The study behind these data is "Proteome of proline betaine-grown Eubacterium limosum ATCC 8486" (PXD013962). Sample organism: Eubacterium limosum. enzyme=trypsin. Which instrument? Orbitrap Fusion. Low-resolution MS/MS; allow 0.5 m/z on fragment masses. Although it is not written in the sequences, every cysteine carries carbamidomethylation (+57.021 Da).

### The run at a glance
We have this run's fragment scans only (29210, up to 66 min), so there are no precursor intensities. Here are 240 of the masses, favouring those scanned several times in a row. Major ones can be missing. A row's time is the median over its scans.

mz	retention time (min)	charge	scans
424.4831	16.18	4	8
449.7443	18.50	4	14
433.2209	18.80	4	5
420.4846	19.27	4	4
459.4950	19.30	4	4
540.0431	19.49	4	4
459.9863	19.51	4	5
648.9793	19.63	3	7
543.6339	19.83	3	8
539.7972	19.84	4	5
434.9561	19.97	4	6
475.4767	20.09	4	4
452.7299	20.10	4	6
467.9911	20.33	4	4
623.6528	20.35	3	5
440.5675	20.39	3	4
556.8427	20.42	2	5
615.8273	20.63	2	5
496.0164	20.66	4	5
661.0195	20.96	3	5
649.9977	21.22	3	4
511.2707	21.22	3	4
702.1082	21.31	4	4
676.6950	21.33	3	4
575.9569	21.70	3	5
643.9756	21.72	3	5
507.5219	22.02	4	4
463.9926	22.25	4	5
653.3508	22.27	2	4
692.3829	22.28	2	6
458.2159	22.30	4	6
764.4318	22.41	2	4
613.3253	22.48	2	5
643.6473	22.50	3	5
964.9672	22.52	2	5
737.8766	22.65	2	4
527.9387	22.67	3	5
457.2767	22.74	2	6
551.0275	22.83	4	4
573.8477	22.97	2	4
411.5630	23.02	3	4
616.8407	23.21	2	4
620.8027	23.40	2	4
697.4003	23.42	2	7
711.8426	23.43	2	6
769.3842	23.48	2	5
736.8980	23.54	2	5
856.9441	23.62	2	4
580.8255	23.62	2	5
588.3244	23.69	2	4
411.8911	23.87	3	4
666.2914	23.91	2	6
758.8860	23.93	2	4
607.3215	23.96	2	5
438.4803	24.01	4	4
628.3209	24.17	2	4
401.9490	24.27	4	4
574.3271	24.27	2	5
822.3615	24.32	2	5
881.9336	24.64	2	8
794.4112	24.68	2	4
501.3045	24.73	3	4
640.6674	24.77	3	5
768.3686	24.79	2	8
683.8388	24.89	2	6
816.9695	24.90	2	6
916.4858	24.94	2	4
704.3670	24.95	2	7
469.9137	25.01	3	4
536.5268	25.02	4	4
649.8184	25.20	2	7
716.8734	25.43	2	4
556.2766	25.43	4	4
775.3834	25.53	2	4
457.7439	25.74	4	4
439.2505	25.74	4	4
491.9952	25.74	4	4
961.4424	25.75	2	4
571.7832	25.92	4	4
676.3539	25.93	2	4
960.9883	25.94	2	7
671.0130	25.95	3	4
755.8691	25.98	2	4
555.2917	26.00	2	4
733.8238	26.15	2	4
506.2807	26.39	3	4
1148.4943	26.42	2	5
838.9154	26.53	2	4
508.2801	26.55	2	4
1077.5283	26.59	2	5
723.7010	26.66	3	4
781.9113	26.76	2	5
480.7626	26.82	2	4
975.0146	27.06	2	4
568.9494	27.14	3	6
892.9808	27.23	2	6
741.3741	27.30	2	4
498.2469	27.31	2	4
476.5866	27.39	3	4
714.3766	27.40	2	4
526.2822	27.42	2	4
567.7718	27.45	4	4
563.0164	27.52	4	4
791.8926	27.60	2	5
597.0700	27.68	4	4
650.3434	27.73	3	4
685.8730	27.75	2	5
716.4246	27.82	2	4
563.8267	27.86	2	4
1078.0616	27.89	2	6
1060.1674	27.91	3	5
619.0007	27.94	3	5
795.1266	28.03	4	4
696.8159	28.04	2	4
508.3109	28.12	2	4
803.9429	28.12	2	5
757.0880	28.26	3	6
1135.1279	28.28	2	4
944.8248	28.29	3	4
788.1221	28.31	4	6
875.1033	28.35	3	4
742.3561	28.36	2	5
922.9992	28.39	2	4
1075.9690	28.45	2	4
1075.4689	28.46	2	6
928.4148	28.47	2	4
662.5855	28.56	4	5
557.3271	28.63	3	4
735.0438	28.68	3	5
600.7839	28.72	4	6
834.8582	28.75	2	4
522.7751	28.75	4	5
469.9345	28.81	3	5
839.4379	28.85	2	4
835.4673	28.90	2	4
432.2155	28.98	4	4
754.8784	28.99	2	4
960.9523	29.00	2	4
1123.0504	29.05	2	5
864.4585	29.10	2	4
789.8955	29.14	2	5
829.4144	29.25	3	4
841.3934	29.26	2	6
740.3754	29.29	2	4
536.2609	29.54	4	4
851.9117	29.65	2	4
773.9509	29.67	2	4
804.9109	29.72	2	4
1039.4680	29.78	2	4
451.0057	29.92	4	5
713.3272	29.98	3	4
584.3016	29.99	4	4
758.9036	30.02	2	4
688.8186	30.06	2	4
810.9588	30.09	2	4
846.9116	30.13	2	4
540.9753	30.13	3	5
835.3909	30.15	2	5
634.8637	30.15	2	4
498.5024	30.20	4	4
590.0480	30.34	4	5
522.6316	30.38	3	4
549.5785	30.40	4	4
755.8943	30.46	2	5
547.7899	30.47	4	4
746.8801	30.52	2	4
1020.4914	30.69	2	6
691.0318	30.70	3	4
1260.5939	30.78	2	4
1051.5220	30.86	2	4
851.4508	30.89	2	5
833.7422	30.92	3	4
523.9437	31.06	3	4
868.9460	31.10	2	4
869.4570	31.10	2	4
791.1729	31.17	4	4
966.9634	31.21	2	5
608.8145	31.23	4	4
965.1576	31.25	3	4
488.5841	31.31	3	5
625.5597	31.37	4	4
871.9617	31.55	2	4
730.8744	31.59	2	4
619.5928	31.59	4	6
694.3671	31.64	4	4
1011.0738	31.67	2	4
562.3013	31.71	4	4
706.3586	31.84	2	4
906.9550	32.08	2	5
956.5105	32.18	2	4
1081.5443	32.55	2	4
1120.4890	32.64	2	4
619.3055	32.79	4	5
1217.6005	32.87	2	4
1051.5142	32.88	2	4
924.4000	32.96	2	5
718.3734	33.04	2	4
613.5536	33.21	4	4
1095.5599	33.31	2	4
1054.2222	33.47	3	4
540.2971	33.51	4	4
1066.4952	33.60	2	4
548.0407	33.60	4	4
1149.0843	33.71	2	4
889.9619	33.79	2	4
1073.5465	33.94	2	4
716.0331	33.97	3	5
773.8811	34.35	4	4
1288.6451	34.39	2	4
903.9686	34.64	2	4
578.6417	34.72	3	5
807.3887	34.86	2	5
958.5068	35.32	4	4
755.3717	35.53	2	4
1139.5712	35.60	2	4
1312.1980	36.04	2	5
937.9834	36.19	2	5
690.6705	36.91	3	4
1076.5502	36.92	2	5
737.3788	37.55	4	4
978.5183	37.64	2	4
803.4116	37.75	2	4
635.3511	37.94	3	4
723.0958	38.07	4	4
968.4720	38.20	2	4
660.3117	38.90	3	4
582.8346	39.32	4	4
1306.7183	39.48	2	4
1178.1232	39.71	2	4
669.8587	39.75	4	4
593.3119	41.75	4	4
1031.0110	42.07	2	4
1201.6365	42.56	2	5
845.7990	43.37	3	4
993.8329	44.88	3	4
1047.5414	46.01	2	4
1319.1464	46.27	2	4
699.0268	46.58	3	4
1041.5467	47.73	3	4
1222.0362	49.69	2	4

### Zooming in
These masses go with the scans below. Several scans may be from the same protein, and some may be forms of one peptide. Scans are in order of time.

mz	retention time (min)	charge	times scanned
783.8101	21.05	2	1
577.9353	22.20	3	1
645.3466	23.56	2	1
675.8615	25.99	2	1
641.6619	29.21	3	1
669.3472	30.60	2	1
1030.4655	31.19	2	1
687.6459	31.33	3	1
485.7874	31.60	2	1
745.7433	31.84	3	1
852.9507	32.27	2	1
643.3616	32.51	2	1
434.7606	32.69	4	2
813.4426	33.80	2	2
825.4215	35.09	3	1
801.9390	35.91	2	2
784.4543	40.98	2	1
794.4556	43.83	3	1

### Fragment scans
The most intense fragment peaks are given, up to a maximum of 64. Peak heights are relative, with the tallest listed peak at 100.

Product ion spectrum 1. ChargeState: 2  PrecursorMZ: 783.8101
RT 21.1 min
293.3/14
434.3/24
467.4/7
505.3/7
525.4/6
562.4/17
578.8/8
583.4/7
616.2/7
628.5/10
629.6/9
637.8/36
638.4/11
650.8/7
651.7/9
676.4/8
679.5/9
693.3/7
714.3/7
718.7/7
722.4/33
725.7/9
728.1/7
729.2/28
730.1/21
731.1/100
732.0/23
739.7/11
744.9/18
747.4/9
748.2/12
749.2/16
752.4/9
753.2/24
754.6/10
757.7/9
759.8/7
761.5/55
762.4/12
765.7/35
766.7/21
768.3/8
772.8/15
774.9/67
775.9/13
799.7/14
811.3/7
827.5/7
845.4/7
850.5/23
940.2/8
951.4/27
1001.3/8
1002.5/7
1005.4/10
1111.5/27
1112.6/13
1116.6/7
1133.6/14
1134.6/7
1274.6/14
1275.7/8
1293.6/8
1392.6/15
Sequence: YEYCTQCGACVR - confident, 99%
Fragment matches:
293.3/14 (b2)
434.3/24 (y3)
467.4/7 (y8-18^2)
505.3/7 (y4)
525.4/6 (?)
562.4/17 (y5)
578.8/8 (?)
583.4/7 (?)
616.2/7 (b4)
628.5/10 (?)
629.6/9 (?)
637.8/36 (y10^2)
638.4/11 (?)
650.8/7 (?)
651.7/9 (?)
676.4/8 (?)
679.5/9 (?)
693.3/7 (y11-18^2)
714.3/7 (?)
718.7/7 (?)
722.4/33 (y6)
725.7/9 (?)
728.1/7 (?)
729.2/28 (?)
730.1/21 (?)
731.1/100 (?)
732.0/23 (?)
739.7/11 (?)
744.9/18 (?)
747.4/9 (?)
748.2/12 (?)
749.2/16 (?)
752.4/9 (?)
753.2/24 (?)
754.6/10 (?)
757.7/9 (?)
759.8/7 (?)
761.5/55 (?)
762.4/12 (?)
765.7/35 (?)
766.7/21 (?)
768.3/8 (?)
772.8/15 (?)
774.9/67 (precursor-18^2)
775.9/13 (?)
799.7/14 (?)
811.3/7 (?)
827.5/7 (b6-18)
845.4/7 (b6)
850.5/23 (y7)
940.2/8 (?)
951.4/27 (y8)
1001.3/8 (?)
1002.5/7 (?)
1005.4/10 (b7)
1111.5/27 (y9)
1112.6/13 (y9+i)
1116.6/7 (b9-17)
1133.6/14 (b9)
1134.6/7 (b9+i)
1274.6/14 (y10)
1275.7/8 (?)
1293.6/8 (b10)
1392.6/15 (b11)

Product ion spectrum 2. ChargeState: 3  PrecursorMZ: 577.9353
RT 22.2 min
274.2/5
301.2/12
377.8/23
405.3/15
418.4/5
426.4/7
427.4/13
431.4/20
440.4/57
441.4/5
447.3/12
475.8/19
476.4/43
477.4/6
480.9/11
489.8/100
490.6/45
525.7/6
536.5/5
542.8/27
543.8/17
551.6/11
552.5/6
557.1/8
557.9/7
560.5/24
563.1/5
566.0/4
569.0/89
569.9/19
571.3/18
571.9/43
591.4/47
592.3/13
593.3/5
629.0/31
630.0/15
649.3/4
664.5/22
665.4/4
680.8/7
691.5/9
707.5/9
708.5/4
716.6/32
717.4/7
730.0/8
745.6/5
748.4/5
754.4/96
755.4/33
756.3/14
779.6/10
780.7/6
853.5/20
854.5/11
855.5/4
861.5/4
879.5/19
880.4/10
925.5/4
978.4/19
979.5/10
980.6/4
Sequence: YHPHGDTAVYDAMVR - confident, 99%
Fragment matches:
274.2/5 (y2)
301.2/12 (b2)
377.8/23 (y6^2)
405.3/15 (y3)
418.4/5 (?)
426.4/7 (?)
427.4/13 (y7^2)
431.4/20 (b8-18^2)
440.4/57 (b8^2)
441.4/5 (?)
447.3/12 (?)
475.8/19 (?)
476.4/43 (y4)
477.4/6 (y4+i)
480.9/11 (?)
489.8/100 (b9^2)
490.6/45 (?)
525.7/6 (?)
536.5/5 (?)
542.8/27 (?)
543.8/17 (?)
551.6/11 (?)
552.5/6 (?)
557.1/8 (?)
557.9/7 (?)
560.5/24 (?)
563.1/5 (?)
566.0/4 (?)
569.0/89 (?)
569.9/19 (?)
571.3/18 (b10^2 or y10^2)
571.9/43 (?)
591.4/47 (y5)
592.3/13 (?)
593.3/5 (?)
629.0/31 (b11^2)
630.0/15 (?)
649.3/4 (?)
664.5/22 (b12^2)
665.4/4 (?)
680.8/7 (?)
691.5/9 (?)
707.5/9 (b6 or y13-18^2)
708.5/4 (?)
716.6/32 (y13^2)
717.4/7 (?)
730.0/8 (b13^2)
745.6/5 (?)
748.4/5 (?)
754.4/96 (y6)
755.4/33 (y6+i)
756.3/14 (?)
779.6/10 (b14^2)
780.7/6 (?)
853.5/20 (y7)
854.5/11 (y7+i)
855.5/4 (?)
861.5/4 (b8-18)
879.5/19 (b8)
880.4/10 (b8+i)
925.5/4 (?)
978.4/19 (b9)
979.5/10 (b9+i)
980.6/4 (?)

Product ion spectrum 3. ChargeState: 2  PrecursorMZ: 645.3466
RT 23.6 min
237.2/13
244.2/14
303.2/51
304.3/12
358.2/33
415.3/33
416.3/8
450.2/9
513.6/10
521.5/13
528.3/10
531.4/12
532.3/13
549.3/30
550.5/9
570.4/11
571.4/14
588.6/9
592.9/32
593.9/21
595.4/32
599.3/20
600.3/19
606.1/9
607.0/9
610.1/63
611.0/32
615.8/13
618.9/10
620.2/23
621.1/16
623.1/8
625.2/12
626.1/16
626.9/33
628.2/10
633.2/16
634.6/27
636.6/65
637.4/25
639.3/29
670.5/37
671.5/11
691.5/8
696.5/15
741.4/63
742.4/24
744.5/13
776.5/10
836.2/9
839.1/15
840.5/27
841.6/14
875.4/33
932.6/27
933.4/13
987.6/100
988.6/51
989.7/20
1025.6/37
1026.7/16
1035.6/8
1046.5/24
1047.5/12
Sequence: TYGQVAAAIGNPK - confident, 99%
Fragment matches:
237.2/13 (a2)
244.2/14 (y2)
303.2/51 (?)
304.3/12 (?)
358.2/33 (y3)
415.3/33 (y4)
416.3/8 (y4+i)
450.2/9 (b4)
513.6/10 (?)
521.5/13 (?)
528.3/10 (y5)
531.4/12 (?)
532.3/13 (b5-17)
549.3/30 (b5)
550.5/9 (?)
570.4/11 (?)
571.4/14 (?)
588.6/9 (?)
592.9/32 (?)
593.9/21 (?)
595.4/32 (?)
599.3/20 (y6)
600.3/19 (?)
606.1/9 (?)
607.0/9 (?)
610.1/63 (?)
611.0/32 (?)
615.8/13 (?)
618.9/10 (?)
620.2/23 (?)
621.1/16 (?)
623.1/8 (?)
625.2/12 (?)
626.1/16 (?)
626.9/33 (?)
628.2/10 (?)
633.2/16 (?)
634.6/27 (?)
636.6/65 (precursor-18^2)
637.4/25 (?)
639.3/29 (?)
670.5/37 (y7)
671.5/11 (y7+i)
691.5/8 (?)
696.5/15 (?)
741.4/63 (y8)
742.4/24 (y8+i)
744.5/13 (?)
776.5/10 (?)
836.2/9 (?)
839.1/15 (?)
840.5/27 (y9)
841.6/14 (y9+i)
875.4/33 (b9)
932.6/27 (b10)
933.4/13 (b10+i)
987.6/100 (?)
988.6/51 (?)
989.7/20 (?)
1025.6/37 (y11)
1026.7/16 (y11+i)
1035.6/8 (?)
1046.5/24 (b11)
1047.5/12 (b11+i)

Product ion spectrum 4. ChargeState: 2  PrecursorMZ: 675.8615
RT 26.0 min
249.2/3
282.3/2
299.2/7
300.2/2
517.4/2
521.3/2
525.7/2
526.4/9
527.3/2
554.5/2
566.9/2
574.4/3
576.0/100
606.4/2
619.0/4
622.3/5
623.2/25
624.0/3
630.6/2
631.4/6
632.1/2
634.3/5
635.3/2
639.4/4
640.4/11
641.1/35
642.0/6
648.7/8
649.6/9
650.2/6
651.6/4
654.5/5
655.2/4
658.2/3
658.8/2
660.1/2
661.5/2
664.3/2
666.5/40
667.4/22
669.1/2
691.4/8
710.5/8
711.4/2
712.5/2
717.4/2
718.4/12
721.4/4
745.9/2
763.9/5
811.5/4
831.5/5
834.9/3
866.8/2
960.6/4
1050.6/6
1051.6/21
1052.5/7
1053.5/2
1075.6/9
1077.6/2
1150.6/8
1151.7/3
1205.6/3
Sequence: VTPELTAYETVK - fairly confident, 90%
Fragment matches:
249.2/3 (?)
282.3/2 (?)
299.2/7 (?)
300.2/2 (?)
517.4/2 (?)
521.3/2 (?)
525.7/2 (?)
526.4/9 (?)
527.3/2 (?)
554.5/2 (?)
566.9/2 (?)
574.4/3 (?)
576.0/100 (y10^2)
606.4/2 (?)
619.0/4 (?)
622.3/5 (y5-17)
623.2/25 (b6-18)
624.0/3 (?)
630.6/2 (?)
631.4/6 (?)
632.1/2 (?)
634.3/5 (?)
635.3/2 (?)
639.4/4 (y5)
640.4/11 (?)
641.1/35 (b6)
642.0/6 (b6+i)
648.7/8 (?)
649.6/9 (?)
650.2/6 (?)
651.6/4 (?)
654.5/5 (?)
655.2/4 (?)
658.2/3 (?)
658.8/2 (?)
660.1/2 (?)
661.5/2 (?)
664.3/2 (?)
666.5/40 (precursor-18^2)
667.4/22 (?)
669.1/2 (?)
691.4/8 (?)
710.5/8 (y6)
711.4/2 (y6+i)
712.5/2 (?)
717.4/2 (?)
718.4/12 (?)
721.4/4 (?)
745.9/2 (?)
763.9/5 (?)
811.5/4 (y7)
831.5/5 (?)
834.9/3 (?)
866.8/2 (?)
960.6/4 (?)
1050.6/6 (?)
1051.6/21 (?)
1052.5/7 (?)
1053.5/2 (?)
1075.6/9 (?)
1077.6/2 (?)
1150.6/8 (y10)
1151.7/3 (y10+i)
1205.6/3 (?)

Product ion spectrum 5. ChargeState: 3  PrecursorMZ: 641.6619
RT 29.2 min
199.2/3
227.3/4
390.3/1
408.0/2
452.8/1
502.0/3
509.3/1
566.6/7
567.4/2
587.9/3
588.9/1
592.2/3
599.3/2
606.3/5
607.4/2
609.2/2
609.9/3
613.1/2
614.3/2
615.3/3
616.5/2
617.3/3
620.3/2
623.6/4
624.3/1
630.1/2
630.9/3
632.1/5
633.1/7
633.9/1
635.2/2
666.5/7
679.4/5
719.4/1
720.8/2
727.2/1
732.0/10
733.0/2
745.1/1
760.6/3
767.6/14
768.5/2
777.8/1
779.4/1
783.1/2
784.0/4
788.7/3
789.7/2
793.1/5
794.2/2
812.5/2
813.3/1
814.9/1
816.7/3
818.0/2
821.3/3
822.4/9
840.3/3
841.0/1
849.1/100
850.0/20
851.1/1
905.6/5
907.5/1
Sequence: ILYAMSELGMTPDKPTR - confident, 99%
Fragment matches:
199.2/3 (a2)
227.3/4 (b2)
390.3/1 (?)
408.0/2 (?)
452.8/1 (?)
502.0/3 (y9^2)
509.3/1 (?)
566.6/7 (?)
567.4/2 (?)
587.9/3 (?)
588.9/1 (?)
592.2/3 (b5)
599.3/2 (?)
606.3/5 (?)
607.4/2 (?)
609.2/2 (?)
609.9/3 (?)
613.1/2 (?)
614.3/2 (?)
615.3/3 (?)
616.5/2 (?)
617.3/3 (?)
620.3/2 (?)
623.6/4 (?)
624.3/1 (?)
630.1/2 (?)
630.9/3 (?)
632.1/5 (?)
633.1/7 (?)
633.9/1 (?)
635.2/2 (?)
666.5/7 (y12^2)
679.4/5 (b6)
719.4/1 (?)
720.8/2 (?)
727.2/1 (?)
732.0/10 (y13^2)
733.0/2 (?)
745.1/1 (?)
760.6/3 (?)
767.6/14 (y14^2)
768.5/2 (?)
777.8/1 (?)
779.4/1 (?)
783.1/2 (?)
784.0/4 (?)
788.7/3 (?)
789.7/2 (?)
793.1/5 (?)
794.2/2 (?)
812.5/2 (?)
813.3/1 (?)
814.9/1 (?)
816.7/3 (?)
818.0/2 (?)
821.3/3 (?)
822.4/9 (?)
840.3/3 (?)
841.0/1 (?)
849.1/100 (y15^2)
850.0/20 (?)
851.1/1 (?)
905.6/5 (y16^2)
907.5/1 (?)

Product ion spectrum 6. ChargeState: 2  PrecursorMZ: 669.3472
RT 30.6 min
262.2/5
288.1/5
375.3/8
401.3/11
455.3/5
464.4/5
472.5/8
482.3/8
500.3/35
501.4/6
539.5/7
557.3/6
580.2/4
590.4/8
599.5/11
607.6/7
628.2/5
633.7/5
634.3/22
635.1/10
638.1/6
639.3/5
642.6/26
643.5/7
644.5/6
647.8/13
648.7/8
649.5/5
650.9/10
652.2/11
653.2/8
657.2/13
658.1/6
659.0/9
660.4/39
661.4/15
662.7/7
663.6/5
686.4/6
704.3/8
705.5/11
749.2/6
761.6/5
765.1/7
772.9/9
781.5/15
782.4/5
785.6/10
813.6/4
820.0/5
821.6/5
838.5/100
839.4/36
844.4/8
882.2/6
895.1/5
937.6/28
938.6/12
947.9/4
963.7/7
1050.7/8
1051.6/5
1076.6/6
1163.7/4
Sequence: TGELVGFCVISR - confident, 99%
Fragment matches:
262.2/5 (y2)
288.1/5 (b3)
375.3/8 (y3)
401.3/11 (b4)
455.3/5 (?)
464.4/5 (?)
472.5/8 (?)
482.3/8 (b5-18)
500.3/35 (b5)
501.4/6 (b5+i)
539.5/7 (?)
557.3/6 (b6)
580.2/4 (?)
590.4/8 (y10^2)
599.5/11 (?)
607.6/7 (?)
628.2/5 (?)
633.7/5 (?)
634.3/22 (y5)
635.1/10 (?)
638.1/6 (?)
639.3/5 (?)
642.6/26 (?)
643.5/7 (?)
644.5/6 (?)
647.8/13 (?)
648.7/8 (?)
649.5/5 (?)
650.9/10 (?)
652.2/11 (?)
653.2/8 (?)
657.2/13 (?)
658.1/6 (?)
659.0/9 (?)
660.4/39 (precursor-18^2)
661.4/15 (?)
662.7/7 (?)
663.6/5 (?)
686.4/6 (b7-18)
704.3/8 (b7)
705.5/11 (?)
749.2/6 (?)
761.6/5 (?)
765.1/7 (?)
772.9/9 (?)
781.5/15 (y6)
782.4/5 (y6+i)
785.6/10 (?)
813.6/4 (?)
820.0/5 (?)
821.6/5 (?)
838.5/100 (y7)
839.4/36 (y7+i)
844.4/8 (?)
882.2/6 (?)
895.1/5 (?)
937.6/28 (y8)
938.6/12 (y8+i)
947.9/4 (?)
963.7/7 (?)
1050.7/8 (y9)
1051.6/5 (y9+i)
1076.6/6 (b10)
1163.7/4 (b11)

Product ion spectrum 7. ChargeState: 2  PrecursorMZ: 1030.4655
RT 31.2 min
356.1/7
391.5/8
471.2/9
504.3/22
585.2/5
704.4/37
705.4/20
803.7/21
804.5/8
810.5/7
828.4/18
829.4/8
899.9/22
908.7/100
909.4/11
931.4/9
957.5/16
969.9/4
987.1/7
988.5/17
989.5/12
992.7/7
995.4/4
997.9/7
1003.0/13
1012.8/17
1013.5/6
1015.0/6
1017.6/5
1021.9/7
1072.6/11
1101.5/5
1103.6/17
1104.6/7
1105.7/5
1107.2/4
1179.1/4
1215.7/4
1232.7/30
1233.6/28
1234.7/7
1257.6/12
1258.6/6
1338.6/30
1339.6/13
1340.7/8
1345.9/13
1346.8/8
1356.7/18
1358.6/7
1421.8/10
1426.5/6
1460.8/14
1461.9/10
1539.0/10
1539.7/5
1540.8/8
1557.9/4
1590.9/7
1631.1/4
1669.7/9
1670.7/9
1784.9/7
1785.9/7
Sequence: EDPEEDIEDGQVSILDEK - confident, 99%
Fragment matches:
356.1/7 (?)
391.5/8 (y3)
471.2/9 (b4)
504.3/22 (y4)
585.2/5 (?)
704.4/37 (y6)
705.4/20 (y6+i)
803.7/21 (y7)
804.5/8 (y7+i)
810.5/7 (b7-18)
828.4/18 (b7)
829.4/8 (b7+i)
899.9/22 (?)
908.7/100 (y16^2)
909.4/11 (?)
931.4/9 (y8)
957.5/16 (b8)
969.9/4 (?)
987.1/7 (?)
988.5/17 (y9)
989.5/12 (y9+i)
992.7/7 (?)
995.4/4 (?)
997.9/7 (?)
1003.0/13 (?)
1012.8/17 (?)
1013.5/6 (?)
1015.0/6 (?)
1017.6/5 (?)
1021.9/7 (?)
1072.6/11 (b9)
1101.5/5 (a10)
1103.6/17 (y10)
1104.6/7 (y10+i)
1105.7/5 (?)
1107.2/4 (?)
1179.1/4 (?)
1215.7/4 (y11-17)
1232.7/30 (y11)
1233.6/28 (y11+i)
1234.7/7 (?)
1257.6/12 (b11)
1258.6/6 (b11+i)
1338.6/30 (b12-18)
1339.6/13 (?)
1340.7/8 (?)
1345.9/13 (y12)
1346.8/8 (y12+i)
1356.7/18 (b12)
1358.6/7 (?)
1421.8/10 (?)
1426.5/6 (b13-17)
1460.8/14 (y13)
1461.9/10 (y13+i)
1539.0/10 (?)
1539.7/5 (b14-17)
1540.8/8 (?)
1557.9/4 (?)
1590.9/7 (?)
1631.1/4 (?)
1669.7/9 (b15)
1670.7/9 (b15+i)
1784.9/7 (b16)
1785.9/7 (b16+i)

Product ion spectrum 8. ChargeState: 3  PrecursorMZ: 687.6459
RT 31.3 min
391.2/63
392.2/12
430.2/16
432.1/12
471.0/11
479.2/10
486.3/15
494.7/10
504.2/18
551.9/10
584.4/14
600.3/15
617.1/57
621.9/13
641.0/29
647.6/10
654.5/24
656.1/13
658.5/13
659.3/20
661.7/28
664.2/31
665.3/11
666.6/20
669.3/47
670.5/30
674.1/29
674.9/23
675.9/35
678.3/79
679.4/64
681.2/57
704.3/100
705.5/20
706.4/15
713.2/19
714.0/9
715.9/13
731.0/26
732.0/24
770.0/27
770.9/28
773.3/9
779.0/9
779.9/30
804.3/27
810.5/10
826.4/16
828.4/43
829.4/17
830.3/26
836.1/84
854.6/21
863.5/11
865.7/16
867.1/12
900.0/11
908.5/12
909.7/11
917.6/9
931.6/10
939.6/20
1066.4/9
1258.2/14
Sequence: EDPEEDIEDGQVSILDEK isolated at M+1 - confident, 98%
Fragment matches:
391.2/63 (y3)
392.2/12 (y3+i)
430.2/16 (?)
432.1/12 (?)
471.0/11 (b4)
479.2/10 (?)
486.3/15 (?)
494.7/10 (y9^2)
504.2/18 (y4)
551.9/10 (?)
584.4/14 (?)
600.3/15 (b5 or y5-17)
617.1/57 (y11^2 or y5)
621.9/13 (?)
641.0/29 (?)
647.6/10 (?)
654.5/24 (?)
656.1/13 (?)
658.5/13 (?)
659.3/20 (?)
661.7/28 (?)
664.2/31 (?)
665.3/11 (?)
666.6/20 (?)
669.3/47 (?)
670.5/30 (?)
674.1/29 (?)
674.9/23 (?)
675.9/35 (?)
678.3/79 (?)
679.4/64 (?)
681.2/57 (precursor-18^3)
704.3/100 (y6)
705.5/20 (y6+i)
706.4/15 (?)
713.2/19 (?)
714.0/9 (?)
715.9/13 (?)
731.0/26 (y13^2)
732.0/24 (?)
770.0/27 (b14-18^2)
770.9/28 (?)
773.3/9 (?)
779.0/9 (b14^2)
779.9/30 (?)
804.3/27 (?)
810.5/10 (?)
826.4/16 (?)
828.4/43 (b7)
829.4/17 (b7+i)
830.3/26 (?)
836.1/84 (?)
854.6/21 (?)
863.5/11 (?)
865.7/16 (?)
867.1/12 (?)
900.0/11 (?)
908.5/12 (y16^2)
909.7/11 (?)
917.6/9 (?)
931.6/10 (y8)
939.6/20 (?)
1066.4/9 (?)
1258.2/14 (?)

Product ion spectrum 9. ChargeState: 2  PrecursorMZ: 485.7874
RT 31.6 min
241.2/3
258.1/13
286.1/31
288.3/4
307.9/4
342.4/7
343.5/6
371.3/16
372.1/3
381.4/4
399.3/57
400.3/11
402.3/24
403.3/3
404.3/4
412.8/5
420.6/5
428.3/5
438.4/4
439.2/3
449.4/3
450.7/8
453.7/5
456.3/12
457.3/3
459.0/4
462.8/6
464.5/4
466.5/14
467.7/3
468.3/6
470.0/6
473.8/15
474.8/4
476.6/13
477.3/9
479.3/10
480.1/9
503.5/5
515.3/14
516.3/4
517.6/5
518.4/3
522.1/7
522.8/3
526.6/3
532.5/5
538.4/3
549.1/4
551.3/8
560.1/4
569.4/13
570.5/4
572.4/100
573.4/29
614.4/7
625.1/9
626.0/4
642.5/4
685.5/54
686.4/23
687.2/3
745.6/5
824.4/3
Sequence: N(deam)GIIGINLR - confident, 98%
Fragment matches:
241.2/3 (?)
258.1/13 (a3 or y4^2)
286.1/31 (b3)
288.3/4 (y2)
307.9/4 (?)
342.4/7 (?)
343.5/6 (?)
371.3/16 (a4)
372.1/3 (?)
381.4/4 (?)
399.3/57 (b4)
400.3/11 (b4+i)
402.3/24 (y3)
403.3/3 (y3+i)
404.3/4 (?)
412.8/5 (?)
420.6/5 (?)
428.3/5 (?)
438.4/4 (?)
439.2/3 (?)
449.4/3 (?)
450.7/8 (?)
453.7/5 (?)
456.3/12 (b5)
457.3/3 (b5+i)
459.0/4 (?)
462.8/6 (?)
464.5/4 (?)
466.5/14 (?)
467.7/3 (?)
468.3/6 (?)
470.0/6 (?)
473.8/15 (?)
474.8/4 (?)
476.6/13 (precursor-18^2)
477.3/9 (?)
479.3/10 (?)
480.1/9 (?)
503.5/5 (?)
515.3/14 (y4)
516.3/4 (y4+i)
517.6/5 (?)
518.4/3 (?)
522.1/7 (?)
522.8/3 (?)
526.6/3 (?)
532.5/5 (?)
538.4/3 (?)
549.1/4 (?)
551.3/8 (b6-18)
560.1/4 (?)
569.4/13 (b6)
570.5/4 (b6+i)
572.4/100 (y5)
573.4/29 (y5+i)
614.4/7 (?)
625.1/9 (?)
626.0/4 (?)
642.5/4 (?)
685.5/54 (y6)
686.4/23 (y6+i)
687.2/3 (?)
745.6/5 (?)
824.4/3 (?)

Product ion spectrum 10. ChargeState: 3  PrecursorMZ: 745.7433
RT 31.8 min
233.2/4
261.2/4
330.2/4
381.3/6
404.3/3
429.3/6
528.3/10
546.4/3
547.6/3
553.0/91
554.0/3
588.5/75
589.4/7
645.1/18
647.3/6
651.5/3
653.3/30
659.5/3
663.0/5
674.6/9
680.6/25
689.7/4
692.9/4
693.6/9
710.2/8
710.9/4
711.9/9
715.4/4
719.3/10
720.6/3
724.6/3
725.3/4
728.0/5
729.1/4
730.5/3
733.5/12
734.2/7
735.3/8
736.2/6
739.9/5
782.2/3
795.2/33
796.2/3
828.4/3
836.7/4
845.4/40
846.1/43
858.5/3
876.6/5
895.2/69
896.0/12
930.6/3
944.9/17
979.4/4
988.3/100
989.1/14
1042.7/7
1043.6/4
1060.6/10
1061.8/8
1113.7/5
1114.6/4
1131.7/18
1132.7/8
Sequence: LFSVVTTQAIAPSLRPYTDR - confident, 99%
Fragment matches:
233.2/4 (a2)
261.2/4 (b2)
330.2/4 (b3-18)
381.3/6 (?)
404.3/3 (?)
429.3/6 (?)
528.3/10 (b5-18)
546.4/3 (b5)
547.6/3 (?)
553.0/91 (y9^2)
554.0/3 (?)
588.5/75 (y10^2)
589.4/7 (?)
645.1/18 (y11^2)
647.3/6 (b6)
651.5/3 (?)
653.3/30 (?)
659.5/3 (?)
663.0/5 (?)
674.6/9 (?)
680.6/25 (y12^2)
689.7/4 (?)
692.9/4 (?)
693.6/9 (?)
710.2/8 (?)
710.9/4 (?)
711.9/9 (?)
715.4/4 (?)
719.3/10 (?)
720.6/3 (?)
724.6/3 (?)
725.3/4 (?)
728.0/5 (?)
729.1/4 (?)
730.5/3 (?)
733.5/12 (?)
734.2/7 (?)
735.3/8 (?)
736.2/6 (?)
739.9/5 (?)
782.2/3 (?)
795.2/33 (y14^2)
796.2/3 (?)
828.4/3 (?)
836.7/4 (?)
845.4/40 (y15^2)
846.1/43 (?)
858.5/3 (b8-18)
876.6/5 (b8)
895.2/69 (y16^2)
896.0/12 (?)
930.6/3 (?)
944.9/17 (y17^2)
979.4/4 (?)
988.3/100 (y18^2)
989.1/14 (?)
1042.7/7 (?)
1043.6/4 (?)
1060.6/10 (b10)
1061.8/8 (?)
1113.7/5 (b11-18)
1114.6/4 (b11-18+i)
1131.7/18 (b11)
1132.7/8 (b11+i)

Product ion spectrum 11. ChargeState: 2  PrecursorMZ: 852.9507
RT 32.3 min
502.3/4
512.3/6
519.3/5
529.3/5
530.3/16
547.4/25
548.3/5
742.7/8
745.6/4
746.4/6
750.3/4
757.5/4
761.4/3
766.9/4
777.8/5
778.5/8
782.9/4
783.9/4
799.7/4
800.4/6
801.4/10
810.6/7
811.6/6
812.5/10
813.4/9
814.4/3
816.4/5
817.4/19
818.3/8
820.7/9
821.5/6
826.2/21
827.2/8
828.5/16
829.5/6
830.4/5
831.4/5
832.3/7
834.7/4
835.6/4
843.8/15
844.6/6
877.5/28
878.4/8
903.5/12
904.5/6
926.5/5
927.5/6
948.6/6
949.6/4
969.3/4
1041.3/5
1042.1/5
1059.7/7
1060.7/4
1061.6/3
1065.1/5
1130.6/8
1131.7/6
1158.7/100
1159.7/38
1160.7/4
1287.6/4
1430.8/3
Sequence: TAFNIPLAPEGTAFQK - fairly confident, 90%
Fragment matches:
502.3/4 (?)
512.3/6 (?)
519.3/5 (a5)
529.3/5 (b5-18)
530.3/16 (b5-17)
547.4/25 (b5)
548.3/5 (b5+i)
742.7/8 (?)
745.6/4 (?)
746.4/6 (?)
750.3/4 (?)
757.5/4 (b7)
761.4/3 (?)
766.9/4 (?)
777.8/5 (?)
778.5/8 (?)
782.9/4 (?)
783.9/4 (?)
799.7/4 (?)
800.4/6 (?)
801.4/10 (?)
810.6/7 (b8-18)
811.6/6 (?)
812.5/10 (?)
813.4/9 (?)
814.4/3 (?)
816.4/5 (?)
817.4/19 (?)
818.3/8 (?)
820.7/9 (?)
821.5/6 (?)
826.2/21 (?)
827.2/8 (?)
828.5/16 (b8)
829.5/6 (b8+i)
830.4/5 (?)
831.4/5 (?)
832.3/7 (?)
834.7/4 (?)
835.6/4 (?)
843.8/15 (precursor-18^2)
844.6/6 (?)
877.5/28 (y8)
878.4/8 (y8+i)
903.5/12 (?)
904.5/6 (?)
926.5/5 (?)
927.5/6 (?)
948.6/6 (y9)
949.6/4 (y9+i)
969.3/4 (?)
1041.3/5 (?)
1042.1/5 (?)
1059.7/7 (?)
1060.7/4 (?)
1061.6/3 (?)
1065.1/5 (?)
1130.6/8 (?)
1131.7/6 (?)
1158.7/100 (y11)
1159.7/38 (y11+i)
1160.7/4 (?)
1287.6/4 (?)
1430.8/3 (b14)

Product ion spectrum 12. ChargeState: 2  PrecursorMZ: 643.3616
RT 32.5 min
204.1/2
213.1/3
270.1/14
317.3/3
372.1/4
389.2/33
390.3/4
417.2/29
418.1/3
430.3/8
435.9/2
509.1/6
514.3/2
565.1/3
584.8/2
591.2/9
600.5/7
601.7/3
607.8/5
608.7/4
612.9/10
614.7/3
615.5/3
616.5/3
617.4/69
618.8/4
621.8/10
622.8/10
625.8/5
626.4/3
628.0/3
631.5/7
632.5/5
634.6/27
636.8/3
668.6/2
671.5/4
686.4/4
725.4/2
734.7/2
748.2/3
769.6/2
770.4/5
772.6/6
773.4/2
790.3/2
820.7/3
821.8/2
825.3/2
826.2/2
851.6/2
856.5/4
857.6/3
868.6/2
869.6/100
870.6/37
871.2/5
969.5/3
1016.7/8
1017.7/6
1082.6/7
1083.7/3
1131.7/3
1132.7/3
Sequence: GPDFPTAGILLGK - confident, 99%
Fragment matches:
204.1/2 (y2)
213.1/3 (?)
270.1/14 (b3)
317.3/3 (y3)
372.1/4 (?)
389.2/33 (a4)
390.3/4 (?)
417.2/29 (b4)
418.1/3 (b4+i)
430.3/8 (y4)
435.9/2 (?)
509.1/6 (?)
514.3/2 (b5)
565.1/3 (?)
584.8/2 (?)
591.2/9 (?)
600.5/7 (y6)
601.7/3 (?)
607.8/5 (?)
608.7/4 (?)
612.9/10 (?)
614.7/3 (?)
615.5/3 (?)
616.5/3 (?)
617.4/69 (?)
618.8/4 (?)
621.8/10 (?)
622.8/10 (?)
625.8/5 (?)
626.4/3 (?)
628.0/3 (?)
631.5/7 (?)
632.5/5 (?)
634.6/27 (precursor-18^2)
636.8/3 (?)
668.6/2 (?)
671.5/4 (y7)
686.4/4 (b7)
725.4/2 (b8-18)
734.7/2 (?)
748.2/3 (?)
769.6/2 (?)
770.4/5 (?)
772.6/6 (y8)
773.4/2 (y8+i)
790.3/2 (?)
820.7/3 (?)
821.8/2 (?)
825.3/2 (?)
826.2/2 (?)
851.6/2 (y9-18)
856.5/4 (b9)
857.6/3 (?)
868.6/2 (?)
869.6/100 (y9)
870.6/37 (y9+i)
871.2/5 (?)
969.5/3 (b10)
1016.7/8 (y10)
1017.7/6 (y10+i)
1082.6/7 (b11)
1083.7/3 (b11+i)
1131.7/3 (y11)
1132.7/3 (?)

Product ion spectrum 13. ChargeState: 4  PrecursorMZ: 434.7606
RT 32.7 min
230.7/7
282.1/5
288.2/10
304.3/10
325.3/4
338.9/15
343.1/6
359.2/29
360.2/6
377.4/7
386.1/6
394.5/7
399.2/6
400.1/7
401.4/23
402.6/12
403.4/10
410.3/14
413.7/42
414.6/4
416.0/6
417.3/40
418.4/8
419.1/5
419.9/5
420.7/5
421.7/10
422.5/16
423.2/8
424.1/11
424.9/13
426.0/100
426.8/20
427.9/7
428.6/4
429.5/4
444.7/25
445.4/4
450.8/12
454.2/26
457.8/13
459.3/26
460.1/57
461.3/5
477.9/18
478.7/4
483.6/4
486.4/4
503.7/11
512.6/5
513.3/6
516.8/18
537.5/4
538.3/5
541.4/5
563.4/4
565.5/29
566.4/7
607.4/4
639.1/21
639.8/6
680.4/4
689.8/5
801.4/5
Sequence: KLHLALQLPDFTAIR - confident, 99%
Fragment matches:
230.7/7 (?)
282.1/5 (?)
288.2/10 (y2)
304.3/10 (y5^2)
325.3/4 (?)
338.9/15 (?)
343.1/6 (?)
359.2/29 (y3)
360.2/6 (y3+i)
377.4/7 (?)
386.1/6 (?)
394.5/7 (?)
399.2/6 (?)
400.1/7 (?)
401.4/23 (y7-18^2)
402.6/12 (b7^2)
403.4/10 (?)
410.3/14 (y7^2)
413.7/42 (?)
414.6/4 (?)
416.0/6 (?)
417.3/40 (?)
418.4/8 (?)
419.1/5 (?)
419.9/5 (?)
420.7/5 (?)
421.7/10 (?)
422.5/16 (?)
423.2/8 (?)
424.1/11 (?)
424.9/13 (?)
426.0/100 (?)
426.8/20 (?)
427.9/7 (?)
428.6/4 (?)
429.5/4 (?)
444.7/25 (?)
445.4/4 (?)
450.8/12 (?)
454.2/26 (?)
457.8/13 (?)
459.3/26 (b8^2)
460.1/57 (y4 or b12^3)
461.3/5 (?)
477.9/18 (?)
478.7/4 (?)
483.6/4 (?)
486.4/4 (?)
503.7/11 (?)
512.6/5 (?)
513.3/6 (?)
516.8/18 (?)
537.5/4 (?)
538.3/5 (?)
541.4/5 (?)
563.4/4 (b5)
565.5/29 (b10^2)
566.4/7 (?)
607.4/4 (y5)
639.1/21 (b11^2)
639.8/6 (?)
680.4/4 (?)
689.8/5 (?)
801.4/5 (?)

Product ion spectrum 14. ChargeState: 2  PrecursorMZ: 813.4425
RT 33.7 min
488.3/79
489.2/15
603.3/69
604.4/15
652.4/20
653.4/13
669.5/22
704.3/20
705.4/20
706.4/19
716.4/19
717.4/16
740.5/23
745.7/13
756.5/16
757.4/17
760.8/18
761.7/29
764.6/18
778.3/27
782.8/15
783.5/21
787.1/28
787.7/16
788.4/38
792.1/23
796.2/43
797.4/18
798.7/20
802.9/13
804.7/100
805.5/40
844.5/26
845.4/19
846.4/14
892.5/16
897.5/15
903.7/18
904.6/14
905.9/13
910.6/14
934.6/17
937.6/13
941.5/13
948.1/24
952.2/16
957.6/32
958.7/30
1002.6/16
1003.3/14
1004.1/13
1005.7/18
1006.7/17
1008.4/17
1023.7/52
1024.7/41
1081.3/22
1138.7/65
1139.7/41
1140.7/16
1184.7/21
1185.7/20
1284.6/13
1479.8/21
Sequence: GTAIVNILQLDPDEK - confident, 99%
Fragment matches:
488.3/79 (y4)
489.2/15 (y4+i)
603.3/69 (y5)
604.4/15 (y5+i)
652.4/20 (b7-17)
653.4/13 (?)
669.5/22 (b7)
704.3/20 (?)
705.4/20 (?)
706.4/19 (?)
716.4/19 (y6)
717.4/16 (?)
740.5/23 (?)
745.7/13 (?)
756.5/16 (?)
757.4/17 (?)
760.8/18 (?)
761.7/29 (?)
764.6/18 (?)
778.3/27 (?)
782.8/15 (?)
783.5/21 (?)
787.1/28 (?)
787.7/16 (?)
788.4/38 (?)
792.1/23 (?)
796.2/43 (?)
797.4/18 (?)
798.7/20 (?)
802.9/13 (?)
804.7/100 (precursor-18^2)
805.5/40 (?)
844.5/26 (y7)
845.4/19 (?)
846.4/14 (?)
892.5/16 (?)
897.5/15 (?)
903.7/18 (?)
904.6/14 (?)
905.9/13 (?)
910.6/14 (b9)
934.6/17 (?)
937.6/13 (?)
941.5/13 (?)
948.1/24 (?)
952.2/16 (?)
957.6/32 (y8)
958.7/30 (?)
1002.6/16 (?)
1003.3/14 (?)
1004.1/13 (?)
1005.7/18 (b10-18)
1006.7/17 (?)
1008.4/17 (?)
1023.7/52 (b10)
1024.7/41 (b10+i)
1081.3/22 (?)
1138.7/65 (b11)
1139.7/41 (b11+i)
1140.7/16 (?)
1184.7/21 (y10)
1185.7/20 (y10+i)
1284.6/13 (?)
1479.8/21 (b14)

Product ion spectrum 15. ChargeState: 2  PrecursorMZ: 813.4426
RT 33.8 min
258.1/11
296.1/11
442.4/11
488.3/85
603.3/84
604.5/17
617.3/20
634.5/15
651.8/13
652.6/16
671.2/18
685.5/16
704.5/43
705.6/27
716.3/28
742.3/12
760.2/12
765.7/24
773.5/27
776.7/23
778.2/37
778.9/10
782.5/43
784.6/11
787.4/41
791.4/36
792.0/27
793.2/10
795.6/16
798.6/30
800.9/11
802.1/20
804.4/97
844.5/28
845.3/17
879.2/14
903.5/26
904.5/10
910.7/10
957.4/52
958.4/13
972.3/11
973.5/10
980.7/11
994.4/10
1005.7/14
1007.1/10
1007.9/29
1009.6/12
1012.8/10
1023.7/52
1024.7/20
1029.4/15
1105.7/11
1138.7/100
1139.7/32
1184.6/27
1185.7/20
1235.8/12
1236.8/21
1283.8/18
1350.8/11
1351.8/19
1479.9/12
Same precursor as scan 14 and at about the same time. The peaks in common include that scan's b11, b14, y4, y5, y6, y7, y8 and y10.
Sequence: GTAIVNILQLDPDEK - confident, 99%
Fragment matches:
258.1/11 (?)
296.1/11 (?)
442.4/11 (b5)
488.3/85 (y4)
603.3/84 (y5)
604.5/17 (?)
617.3/20 (?)
634.5/15 (?)
651.8/13 (?)
652.6/16 (?)
671.2/18 (?)
685.5/16 (?)
704.5/43 (?)
705.6/27 (?)
716.3/28 (y6)
742.3/12 (?)
760.2/12 (?)
765.7/24 (?)
773.5/27 (?)
776.7/23 (?)
778.2/37 (?)
778.9/10 (?)
782.5/43 (b8)
784.6/11 (?)
787.4/41 (?)
791.4/36 (?)
792.0/27 (?)
793.2/10 (?)
795.6/16 (?)
798.6/30 (?)
800.9/11 (?)
802.1/20 (?)
804.4/97 (precursor-18^2)
844.5/28 (y7)
845.3/17 (y7+i)
879.2/14 (?)
903.5/26 (?)
904.5/10 (?)
910.7/10 (b9)
957.4/52 (y8)
958.4/13 (y8+i)
972.3/11 (?)
973.5/10 (?)
980.7/11 (?)
994.4/10 (?)
1005.7/14 (b10-18)
1007.1/10 (?)
1007.9/29 (?)
1009.6/12 (?)
1012.8/10 (?)
1023.7/52 (b10)
1024.7/20 (b10+i)
1029.4/15 (?)
1105.7/11 (?)
1138.7/100 (b11)
1139.7/32 (b11+i)
1184.6/27 (y10)
1185.7/20 (y10+i)
1235.8/12 (b12)
1236.8/21 (?)
1283.8/18 (y11)
1350.8/11 (b13)
1351.8/19 (?)
1479.9/12 (b14)

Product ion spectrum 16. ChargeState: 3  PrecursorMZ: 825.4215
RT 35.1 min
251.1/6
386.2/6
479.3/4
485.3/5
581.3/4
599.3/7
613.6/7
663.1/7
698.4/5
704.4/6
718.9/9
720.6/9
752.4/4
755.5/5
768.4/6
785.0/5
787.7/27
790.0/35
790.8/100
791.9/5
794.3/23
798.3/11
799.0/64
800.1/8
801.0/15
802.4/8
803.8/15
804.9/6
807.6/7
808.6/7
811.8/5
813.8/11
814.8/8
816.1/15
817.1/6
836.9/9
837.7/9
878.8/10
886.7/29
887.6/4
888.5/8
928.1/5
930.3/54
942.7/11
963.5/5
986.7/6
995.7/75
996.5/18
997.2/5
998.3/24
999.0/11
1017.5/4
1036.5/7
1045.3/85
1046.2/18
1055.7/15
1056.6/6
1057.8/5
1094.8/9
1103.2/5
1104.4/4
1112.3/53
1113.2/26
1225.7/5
Sequence: TANVVMSNAFDVPAIAVDTHVFR - confident, 99%
Fragment matches:
251.1/6 (?)
386.2/6 (b4)
479.3/4 (?)
485.3/5 (b5)
581.3/4 (?)
599.3/7 (b6-17)
613.6/7 (y11^2)
663.1/7 (y12^2)
698.4/5 (?)
704.4/6 (?)
718.9/9 (?)
720.6/9 (y13^2)
752.4/4 (?)
755.5/5 (?)
768.4/6 (?)
785.0/5 (?)
787.7/27 (?)
790.0/35 (?)
790.8/100 (?)
791.9/5 (?)
794.3/23 (y14^2)
798.3/11 (?)
799.0/64 (?)
800.1/8 (?)
801.0/15 (?)
802.4/8 (?)
803.8/15 (?)
804.9/6 (?)
807.6/7 (?)
808.6/7 (?)
811.8/5 (?)
813.8/11 (?)
814.8/8 (?)
816.1/15 (?)
817.1/6 (?)
836.9/9 (?)
837.7/9 (?)
878.8/10 (?)
886.7/29 (y16^2)
887.6/4 (?)
888.5/8 (b9)
928.1/5 (?)
930.3/54 (y17^2)
942.7/11 (?)
963.5/5 (?)
986.7/6 (?)
995.7/75 (y18^2)
996.5/18 (?)
997.2/5 (?)
998.3/24 (?)
999.0/11 (?)
1017.5/4 (b10-18)
1036.5/7 (?)
1045.3/85 (y19^2)
1046.2/18 (?)
1055.7/15 (?)
1056.6/6 (?)
1057.8/5 (?)
1094.8/9 (y20^2)
1103.2/5 (?)
1104.4/4 (?)
1112.3/53 (?)
1113.2/26 (?)
1225.7/5 (y11)

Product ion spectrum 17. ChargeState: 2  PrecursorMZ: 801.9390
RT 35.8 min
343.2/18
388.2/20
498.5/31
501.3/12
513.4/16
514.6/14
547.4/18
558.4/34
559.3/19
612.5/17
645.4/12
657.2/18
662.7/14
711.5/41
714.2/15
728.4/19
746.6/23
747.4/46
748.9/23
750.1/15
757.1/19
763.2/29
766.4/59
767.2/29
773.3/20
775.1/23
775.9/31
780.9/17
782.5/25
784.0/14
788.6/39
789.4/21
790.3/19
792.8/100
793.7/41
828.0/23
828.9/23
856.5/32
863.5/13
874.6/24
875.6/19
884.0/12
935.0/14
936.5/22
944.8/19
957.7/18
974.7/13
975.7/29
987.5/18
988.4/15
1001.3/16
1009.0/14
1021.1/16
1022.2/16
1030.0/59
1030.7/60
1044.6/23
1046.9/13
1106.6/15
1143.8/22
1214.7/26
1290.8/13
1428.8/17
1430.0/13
Sequence: ALMDALLQTSGLNVR isolated at M+1 - confident, 99%
Fragment matches:
343.2/18 (?)
388.2/20 (y3)
498.5/31 (?)
501.3/12 (y4)
513.4/16 (?)
514.6/14 (?)
547.4/18 (?)
558.4/34 (y5)
559.3/19 (?)
612.5/17 (?)
645.4/12 (y6)
657.2/18 (?)
662.7/14 (?)
711.5/41 (?)
714.2/15 (?)
728.4/19 (b7)
746.6/23 (y7)
747.4/46 (?)
748.9/23 (?)
750.1/15 (?)
757.1/19 (?)
763.2/29 (?)
766.4/59 (y14^2)
767.2/29 (?)
773.3/20 (?)
775.1/23 (?)
775.9/31 (?)
780.9/17 (?)
782.5/25 (?)
784.0/14 (?)
788.6/39 (?)
789.4/21 (?)
790.3/19 (?)
792.8/100 (precursor-18^2)
793.7/41 (?)
828.0/23 (?)
828.9/23 (?)
856.5/32 (b8)
863.5/13 (?)
874.6/24 (y8)
875.6/19 (?)
884.0/12 (?)
935.0/14 (?)
936.5/22 (?)
944.8/19 (?)
957.7/18 (b9)
974.7/13 (?)
975.7/29 (?)
987.5/18 (y9)
988.4/15 (?)
1001.3/16 (?)
1009.0/14 (?)
1021.1/16 (?)
1022.2/16 (?)
1030.0/59 (?)
1030.7/60 (?)
1044.6/23 (b10)
1046.9/13 (?)
1106.6/15 (?)
1143.8/22 (?)
1214.7/26 (b12)
1290.8/13 (?)
1428.8/17 (?)
1430.0/13 (?)

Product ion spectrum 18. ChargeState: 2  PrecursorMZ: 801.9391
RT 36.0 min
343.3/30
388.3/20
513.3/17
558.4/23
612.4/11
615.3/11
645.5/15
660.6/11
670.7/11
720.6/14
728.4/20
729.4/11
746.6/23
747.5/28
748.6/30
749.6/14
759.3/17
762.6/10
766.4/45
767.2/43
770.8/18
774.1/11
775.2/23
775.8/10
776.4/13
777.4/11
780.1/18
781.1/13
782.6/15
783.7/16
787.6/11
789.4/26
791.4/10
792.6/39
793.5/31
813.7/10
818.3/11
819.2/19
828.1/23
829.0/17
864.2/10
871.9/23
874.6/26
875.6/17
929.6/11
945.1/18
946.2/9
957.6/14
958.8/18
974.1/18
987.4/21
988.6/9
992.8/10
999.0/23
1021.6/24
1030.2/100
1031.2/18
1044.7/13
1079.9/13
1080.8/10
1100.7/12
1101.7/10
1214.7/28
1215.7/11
Sequence: ALMDALLQTSGLNVR isolated at M+1 - confident, 99%
Fragment matches:
343.3/30 (?)
388.3/20 (y3)
513.3/17 (?)
558.4/23 (y5)
612.4/11 (?)
615.3/11 (b6)
645.5/15 (y6)
660.6/11 (?)
670.7/11 (?)
720.6/14 (?)
728.4/20 (b7)
729.4/11 (?)
746.6/23 (?)
747.5/28 (?)
748.6/30 (?)
749.6/14 (?)
759.3/17 (?)
762.6/10 (?)
766.4/45 (y14^2)
767.2/43 (?)
770.8/18 (?)
774.1/11 (?)
775.2/23 (?)
775.8/10 (?)
776.4/13 (?)
777.4/11 (?)
780.1/18 (?)
781.1/13 (?)
782.6/15 (?)
783.7/16 (?)
787.6/11 (?)
789.4/26 (?)
791.4/10 (?)
792.6/39 (precursor-18^2)
793.5/31 (?)
813.7/10 (?)
818.3/11 (?)
819.2/19 (?)
828.1/23 (?)
829.0/17 (?)
864.2/10 (?)
871.9/23 (?)
874.6/26 (y8)
875.6/17 (y8+i)
929.6/11 (?)
945.1/18 (?)
946.2/9 (?)
957.6/14 (b9)
958.8/18 (?)
974.1/18 (?)
987.4/21 (?)
988.6/9 (?)
992.8/10 (?)
999.0/23 (?)
1021.6/24 (?)
1030.2/100 (?)
1031.2/18 (?)
1044.7/13 (b10)
1079.9/13 (?)
1080.8/10 (?)
1100.7/12 (y10)
1101.7/10 (?)
1214.7/28 (b12)
1215.7/11 (b12+i)

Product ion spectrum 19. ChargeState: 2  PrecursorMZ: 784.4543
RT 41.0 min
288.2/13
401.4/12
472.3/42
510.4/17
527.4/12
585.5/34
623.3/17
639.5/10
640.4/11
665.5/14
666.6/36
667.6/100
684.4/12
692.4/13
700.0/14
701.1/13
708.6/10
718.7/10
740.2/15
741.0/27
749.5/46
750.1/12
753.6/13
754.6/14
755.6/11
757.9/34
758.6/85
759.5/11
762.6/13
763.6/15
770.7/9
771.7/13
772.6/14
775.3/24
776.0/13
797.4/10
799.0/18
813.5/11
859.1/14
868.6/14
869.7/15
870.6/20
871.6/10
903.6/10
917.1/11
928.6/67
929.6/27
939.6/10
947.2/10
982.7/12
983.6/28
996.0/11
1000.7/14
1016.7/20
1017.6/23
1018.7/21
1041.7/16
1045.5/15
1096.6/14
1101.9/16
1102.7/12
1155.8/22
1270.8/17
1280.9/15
Sequence: IALDNIDEVIALIR - confident, 99%
Fragment matches:
288.2/13 (y2)
401.4/12 (y3)
472.3/42 (y4)
510.4/17 (b5-17)
527.4/12 (b5)
585.5/34 (y5)
623.3/17 (?)
639.5/10 (?)
640.4/11 (b6)
665.5/14 (?)
666.6/36 (y6-18)
667.6/100 (?)
684.4/12 (y6)
692.4/13 (y12^2)
700.0/14 (?)
701.1/13 (?)
708.6/10 (?)
718.7/10 (?)
740.2/15 (?)
741.0/27 (?)
749.5/46 (?)
750.1/12 (?)
753.6/13 (?)
754.6/14 (?)
755.6/11 (?)
757.9/34 (?)
758.6/85 (?)
759.5/11 (?)
762.6/13 (?)
763.6/15 (?)
770.7/9 (?)
771.7/13 (?)
772.6/14 (?)
775.3/24 (?)
776.0/13 (?)
797.4/10 (?)
799.0/18 (?)
813.5/11 (y7)
859.1/14 (?)
868.6/14 (?)
869.7/15 (?)
870.6/20 (?)
871.6/10 (?)
903.6/10 (?)
917.1/11 (?)
928.6/67 (y8)
929.6/27 (y8+i)
939.6/10 (?)
947.2/10 (?)
982.7/12 (?)
983.6/28 (b9)
996.0/11 (?)
1000.7/14 (?)
1016.7/20 (?)
1017.6/23 (?)
1018.7/21 (?)
1041.7/16 (y9)
1045.5/15 (?)
1096.6/14 (b10)
1101.9/16 (?)
1102.7/12 (?)
1155.8/22 (y10)
1270.8/17 (y11)
1280.9/15 (b12)

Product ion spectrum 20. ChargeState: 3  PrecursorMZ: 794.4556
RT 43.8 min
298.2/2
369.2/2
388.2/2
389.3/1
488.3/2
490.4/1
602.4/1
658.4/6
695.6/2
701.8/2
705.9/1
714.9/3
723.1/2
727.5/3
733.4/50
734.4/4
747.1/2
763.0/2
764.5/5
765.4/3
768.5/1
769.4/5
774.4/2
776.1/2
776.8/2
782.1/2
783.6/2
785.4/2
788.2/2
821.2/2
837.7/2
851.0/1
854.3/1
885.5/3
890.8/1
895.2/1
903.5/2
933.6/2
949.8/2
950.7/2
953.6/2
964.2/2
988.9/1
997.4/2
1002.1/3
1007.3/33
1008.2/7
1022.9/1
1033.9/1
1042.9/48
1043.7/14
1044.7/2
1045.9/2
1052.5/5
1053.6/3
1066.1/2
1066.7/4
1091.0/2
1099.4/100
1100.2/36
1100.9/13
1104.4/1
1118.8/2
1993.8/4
Sequence: AILADEQLVLNIIKDELTEIK - confident, 99%
Fragment matches:
298.2/2 (b3)
369.2/2 (b4)
388.2/2 (?)
389.3/1 (?)
488.3/2 (?)
490.4/1 (?)
602.4/1 (?)
658.4/6 (y11^2)
695.6/2 (?)
701.8/2 (?)
705.9/1 (?)
714.9/3 (y12^2)
723.1/2 (?)
727.5/3 (?)
733.4/50 (y19^3)
734.4/4 (?)
747.1/2 (?)
763.0/2 (?)
764.5/5 (y13^2)
765.4/3 (?)
768.5/1 (?)
769.4/5 (?)
774.4/2 (?)
776.1/2 (?)
776.8/2 (?)
782.1/2 (?)
783.6/2 (?)
785.4/2 (?)
788.2/2 (?)
821.2/2 (?)
837.7/2 (?)
851.0/1 (?)
854.3/1 (?)
885.5/3 (y15^2)
890.8/1 (?)
895.2/1 (?)
903.5/2 (?)
933.6/2 (?)
949.8/2 (?)
950.7/2 (?)
953.6/2 (?)
964.2/2 (?)
988.9/1 (?)
997.4/2 (?)
1002.1/3 (?)
1007.3/33 (y17^2)
1008.2/7 (?)
1022.9/1 (?)
1033.9/1 (?)
1042.9/48 (y18^2)
1043.7/14 (?)
1044.7/2 (?)
1045.9/2 (?)
1052.5/5 (b19-18^2)
1053.6/3 (?)
1066.1/2 (?)
1066.7/4 (b10)
1091.0/2 (?)
1099.4/100 (y19^2)
1100.2/36 (?)
1100.9/13 (?)
1104.4/1 (?)
1118.8/2 (?)
1993.8/4 (?)

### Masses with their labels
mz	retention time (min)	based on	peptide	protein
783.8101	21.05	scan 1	YEYCTQCGACVR	4Fe-4S ferredoxin-type domain-containing protein (A0AAC9QW22)
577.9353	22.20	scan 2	YHPHGDTAVYDAMVR	gyrA
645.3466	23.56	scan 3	TYGQVAAAIGNPK	Methylated-DNA--protein-cysteine methyltransferase (A0ABT5UMJ2)
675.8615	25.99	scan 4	VTPELTAYETVK	PurM-like N-terminal domain-containing protein (A0AAC9QTU5)
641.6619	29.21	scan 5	ILYAMSELGMTPDKPTR	gyrA
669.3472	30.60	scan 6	TGELVGFCVISR	gyrA
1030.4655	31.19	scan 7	EDPEEDIEDGQVSILDEK	gyrA
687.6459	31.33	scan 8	EDPEEDIEDGQVSILDEK isolated at M+1	gyrA
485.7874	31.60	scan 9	N(deam)GIIGINLR	gyrA
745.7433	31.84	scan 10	LFSVVTTQAIAPSLRPYTDR	4Fe-4S ferredoxin-type domain-containing protein (A0AAC9QW22)
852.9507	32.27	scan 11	TAFNIPLAPEGTAFQK	Methylated-DNA--protein-cysteine methyltransferase (A0ABT5UMJ2)
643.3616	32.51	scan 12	GPDFPTAGILLGK	gyrA
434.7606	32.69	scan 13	KLHLALQLPDFTAIR	PurM-like N-terminal domain-containing protein (A0AAC9QTU5)
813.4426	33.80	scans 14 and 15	GTAIVNILQLDPDEK	gyrA
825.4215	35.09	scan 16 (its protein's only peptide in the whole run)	TANVVMSNAFDVPAIAVDTHVFR	nth (rests on one peptide)
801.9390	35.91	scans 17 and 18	ALMDALLQTSGLNVR isolated at M+1	4Fe-4S ferredoxin-type domain-containing protein (A0AAC9QW22)
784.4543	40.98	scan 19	IALDNIDEVIALIR	gyrA
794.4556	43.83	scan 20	AILADEQLVLNIIKDELTEIK	gyrA

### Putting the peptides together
- Scans 1, 10, 17 and 18: 3 peptides of 4Fe-4S ferredoxin-type domain-containing protein (B2M23_15355, A0AAC9QW22). These scans cover residues 8-22 and 196-227 of its 281 residues.
- Scans 2, 5, 6, 7, 8, 9, 12, 14, 15, 19 and 20: 9 peptides of DNA gyrase subunit A (gyrA, A0AAC9QRL4). These scans cover residues 50-66, 79-93, 216-228, 394-407, 465-485, 591-605, 644-652, 755-766 and 817-834 of its 834 residues.
- Scans 3 and 11: 2 peptides of Methylated-DNA--protein-cysteine methyltransferase (PTZ04_03075, A0ABT5UMJ2). These scans cover residues 61-76 and 92-104 of its 154 residues.
- Scans 4 and 13: 2 peptides of PurM-like N-terminal domain-containing protein (B2M23_08440, A0AAC9QTU5). These scans cover residues 40-51 and 154-168 of its 253 residues.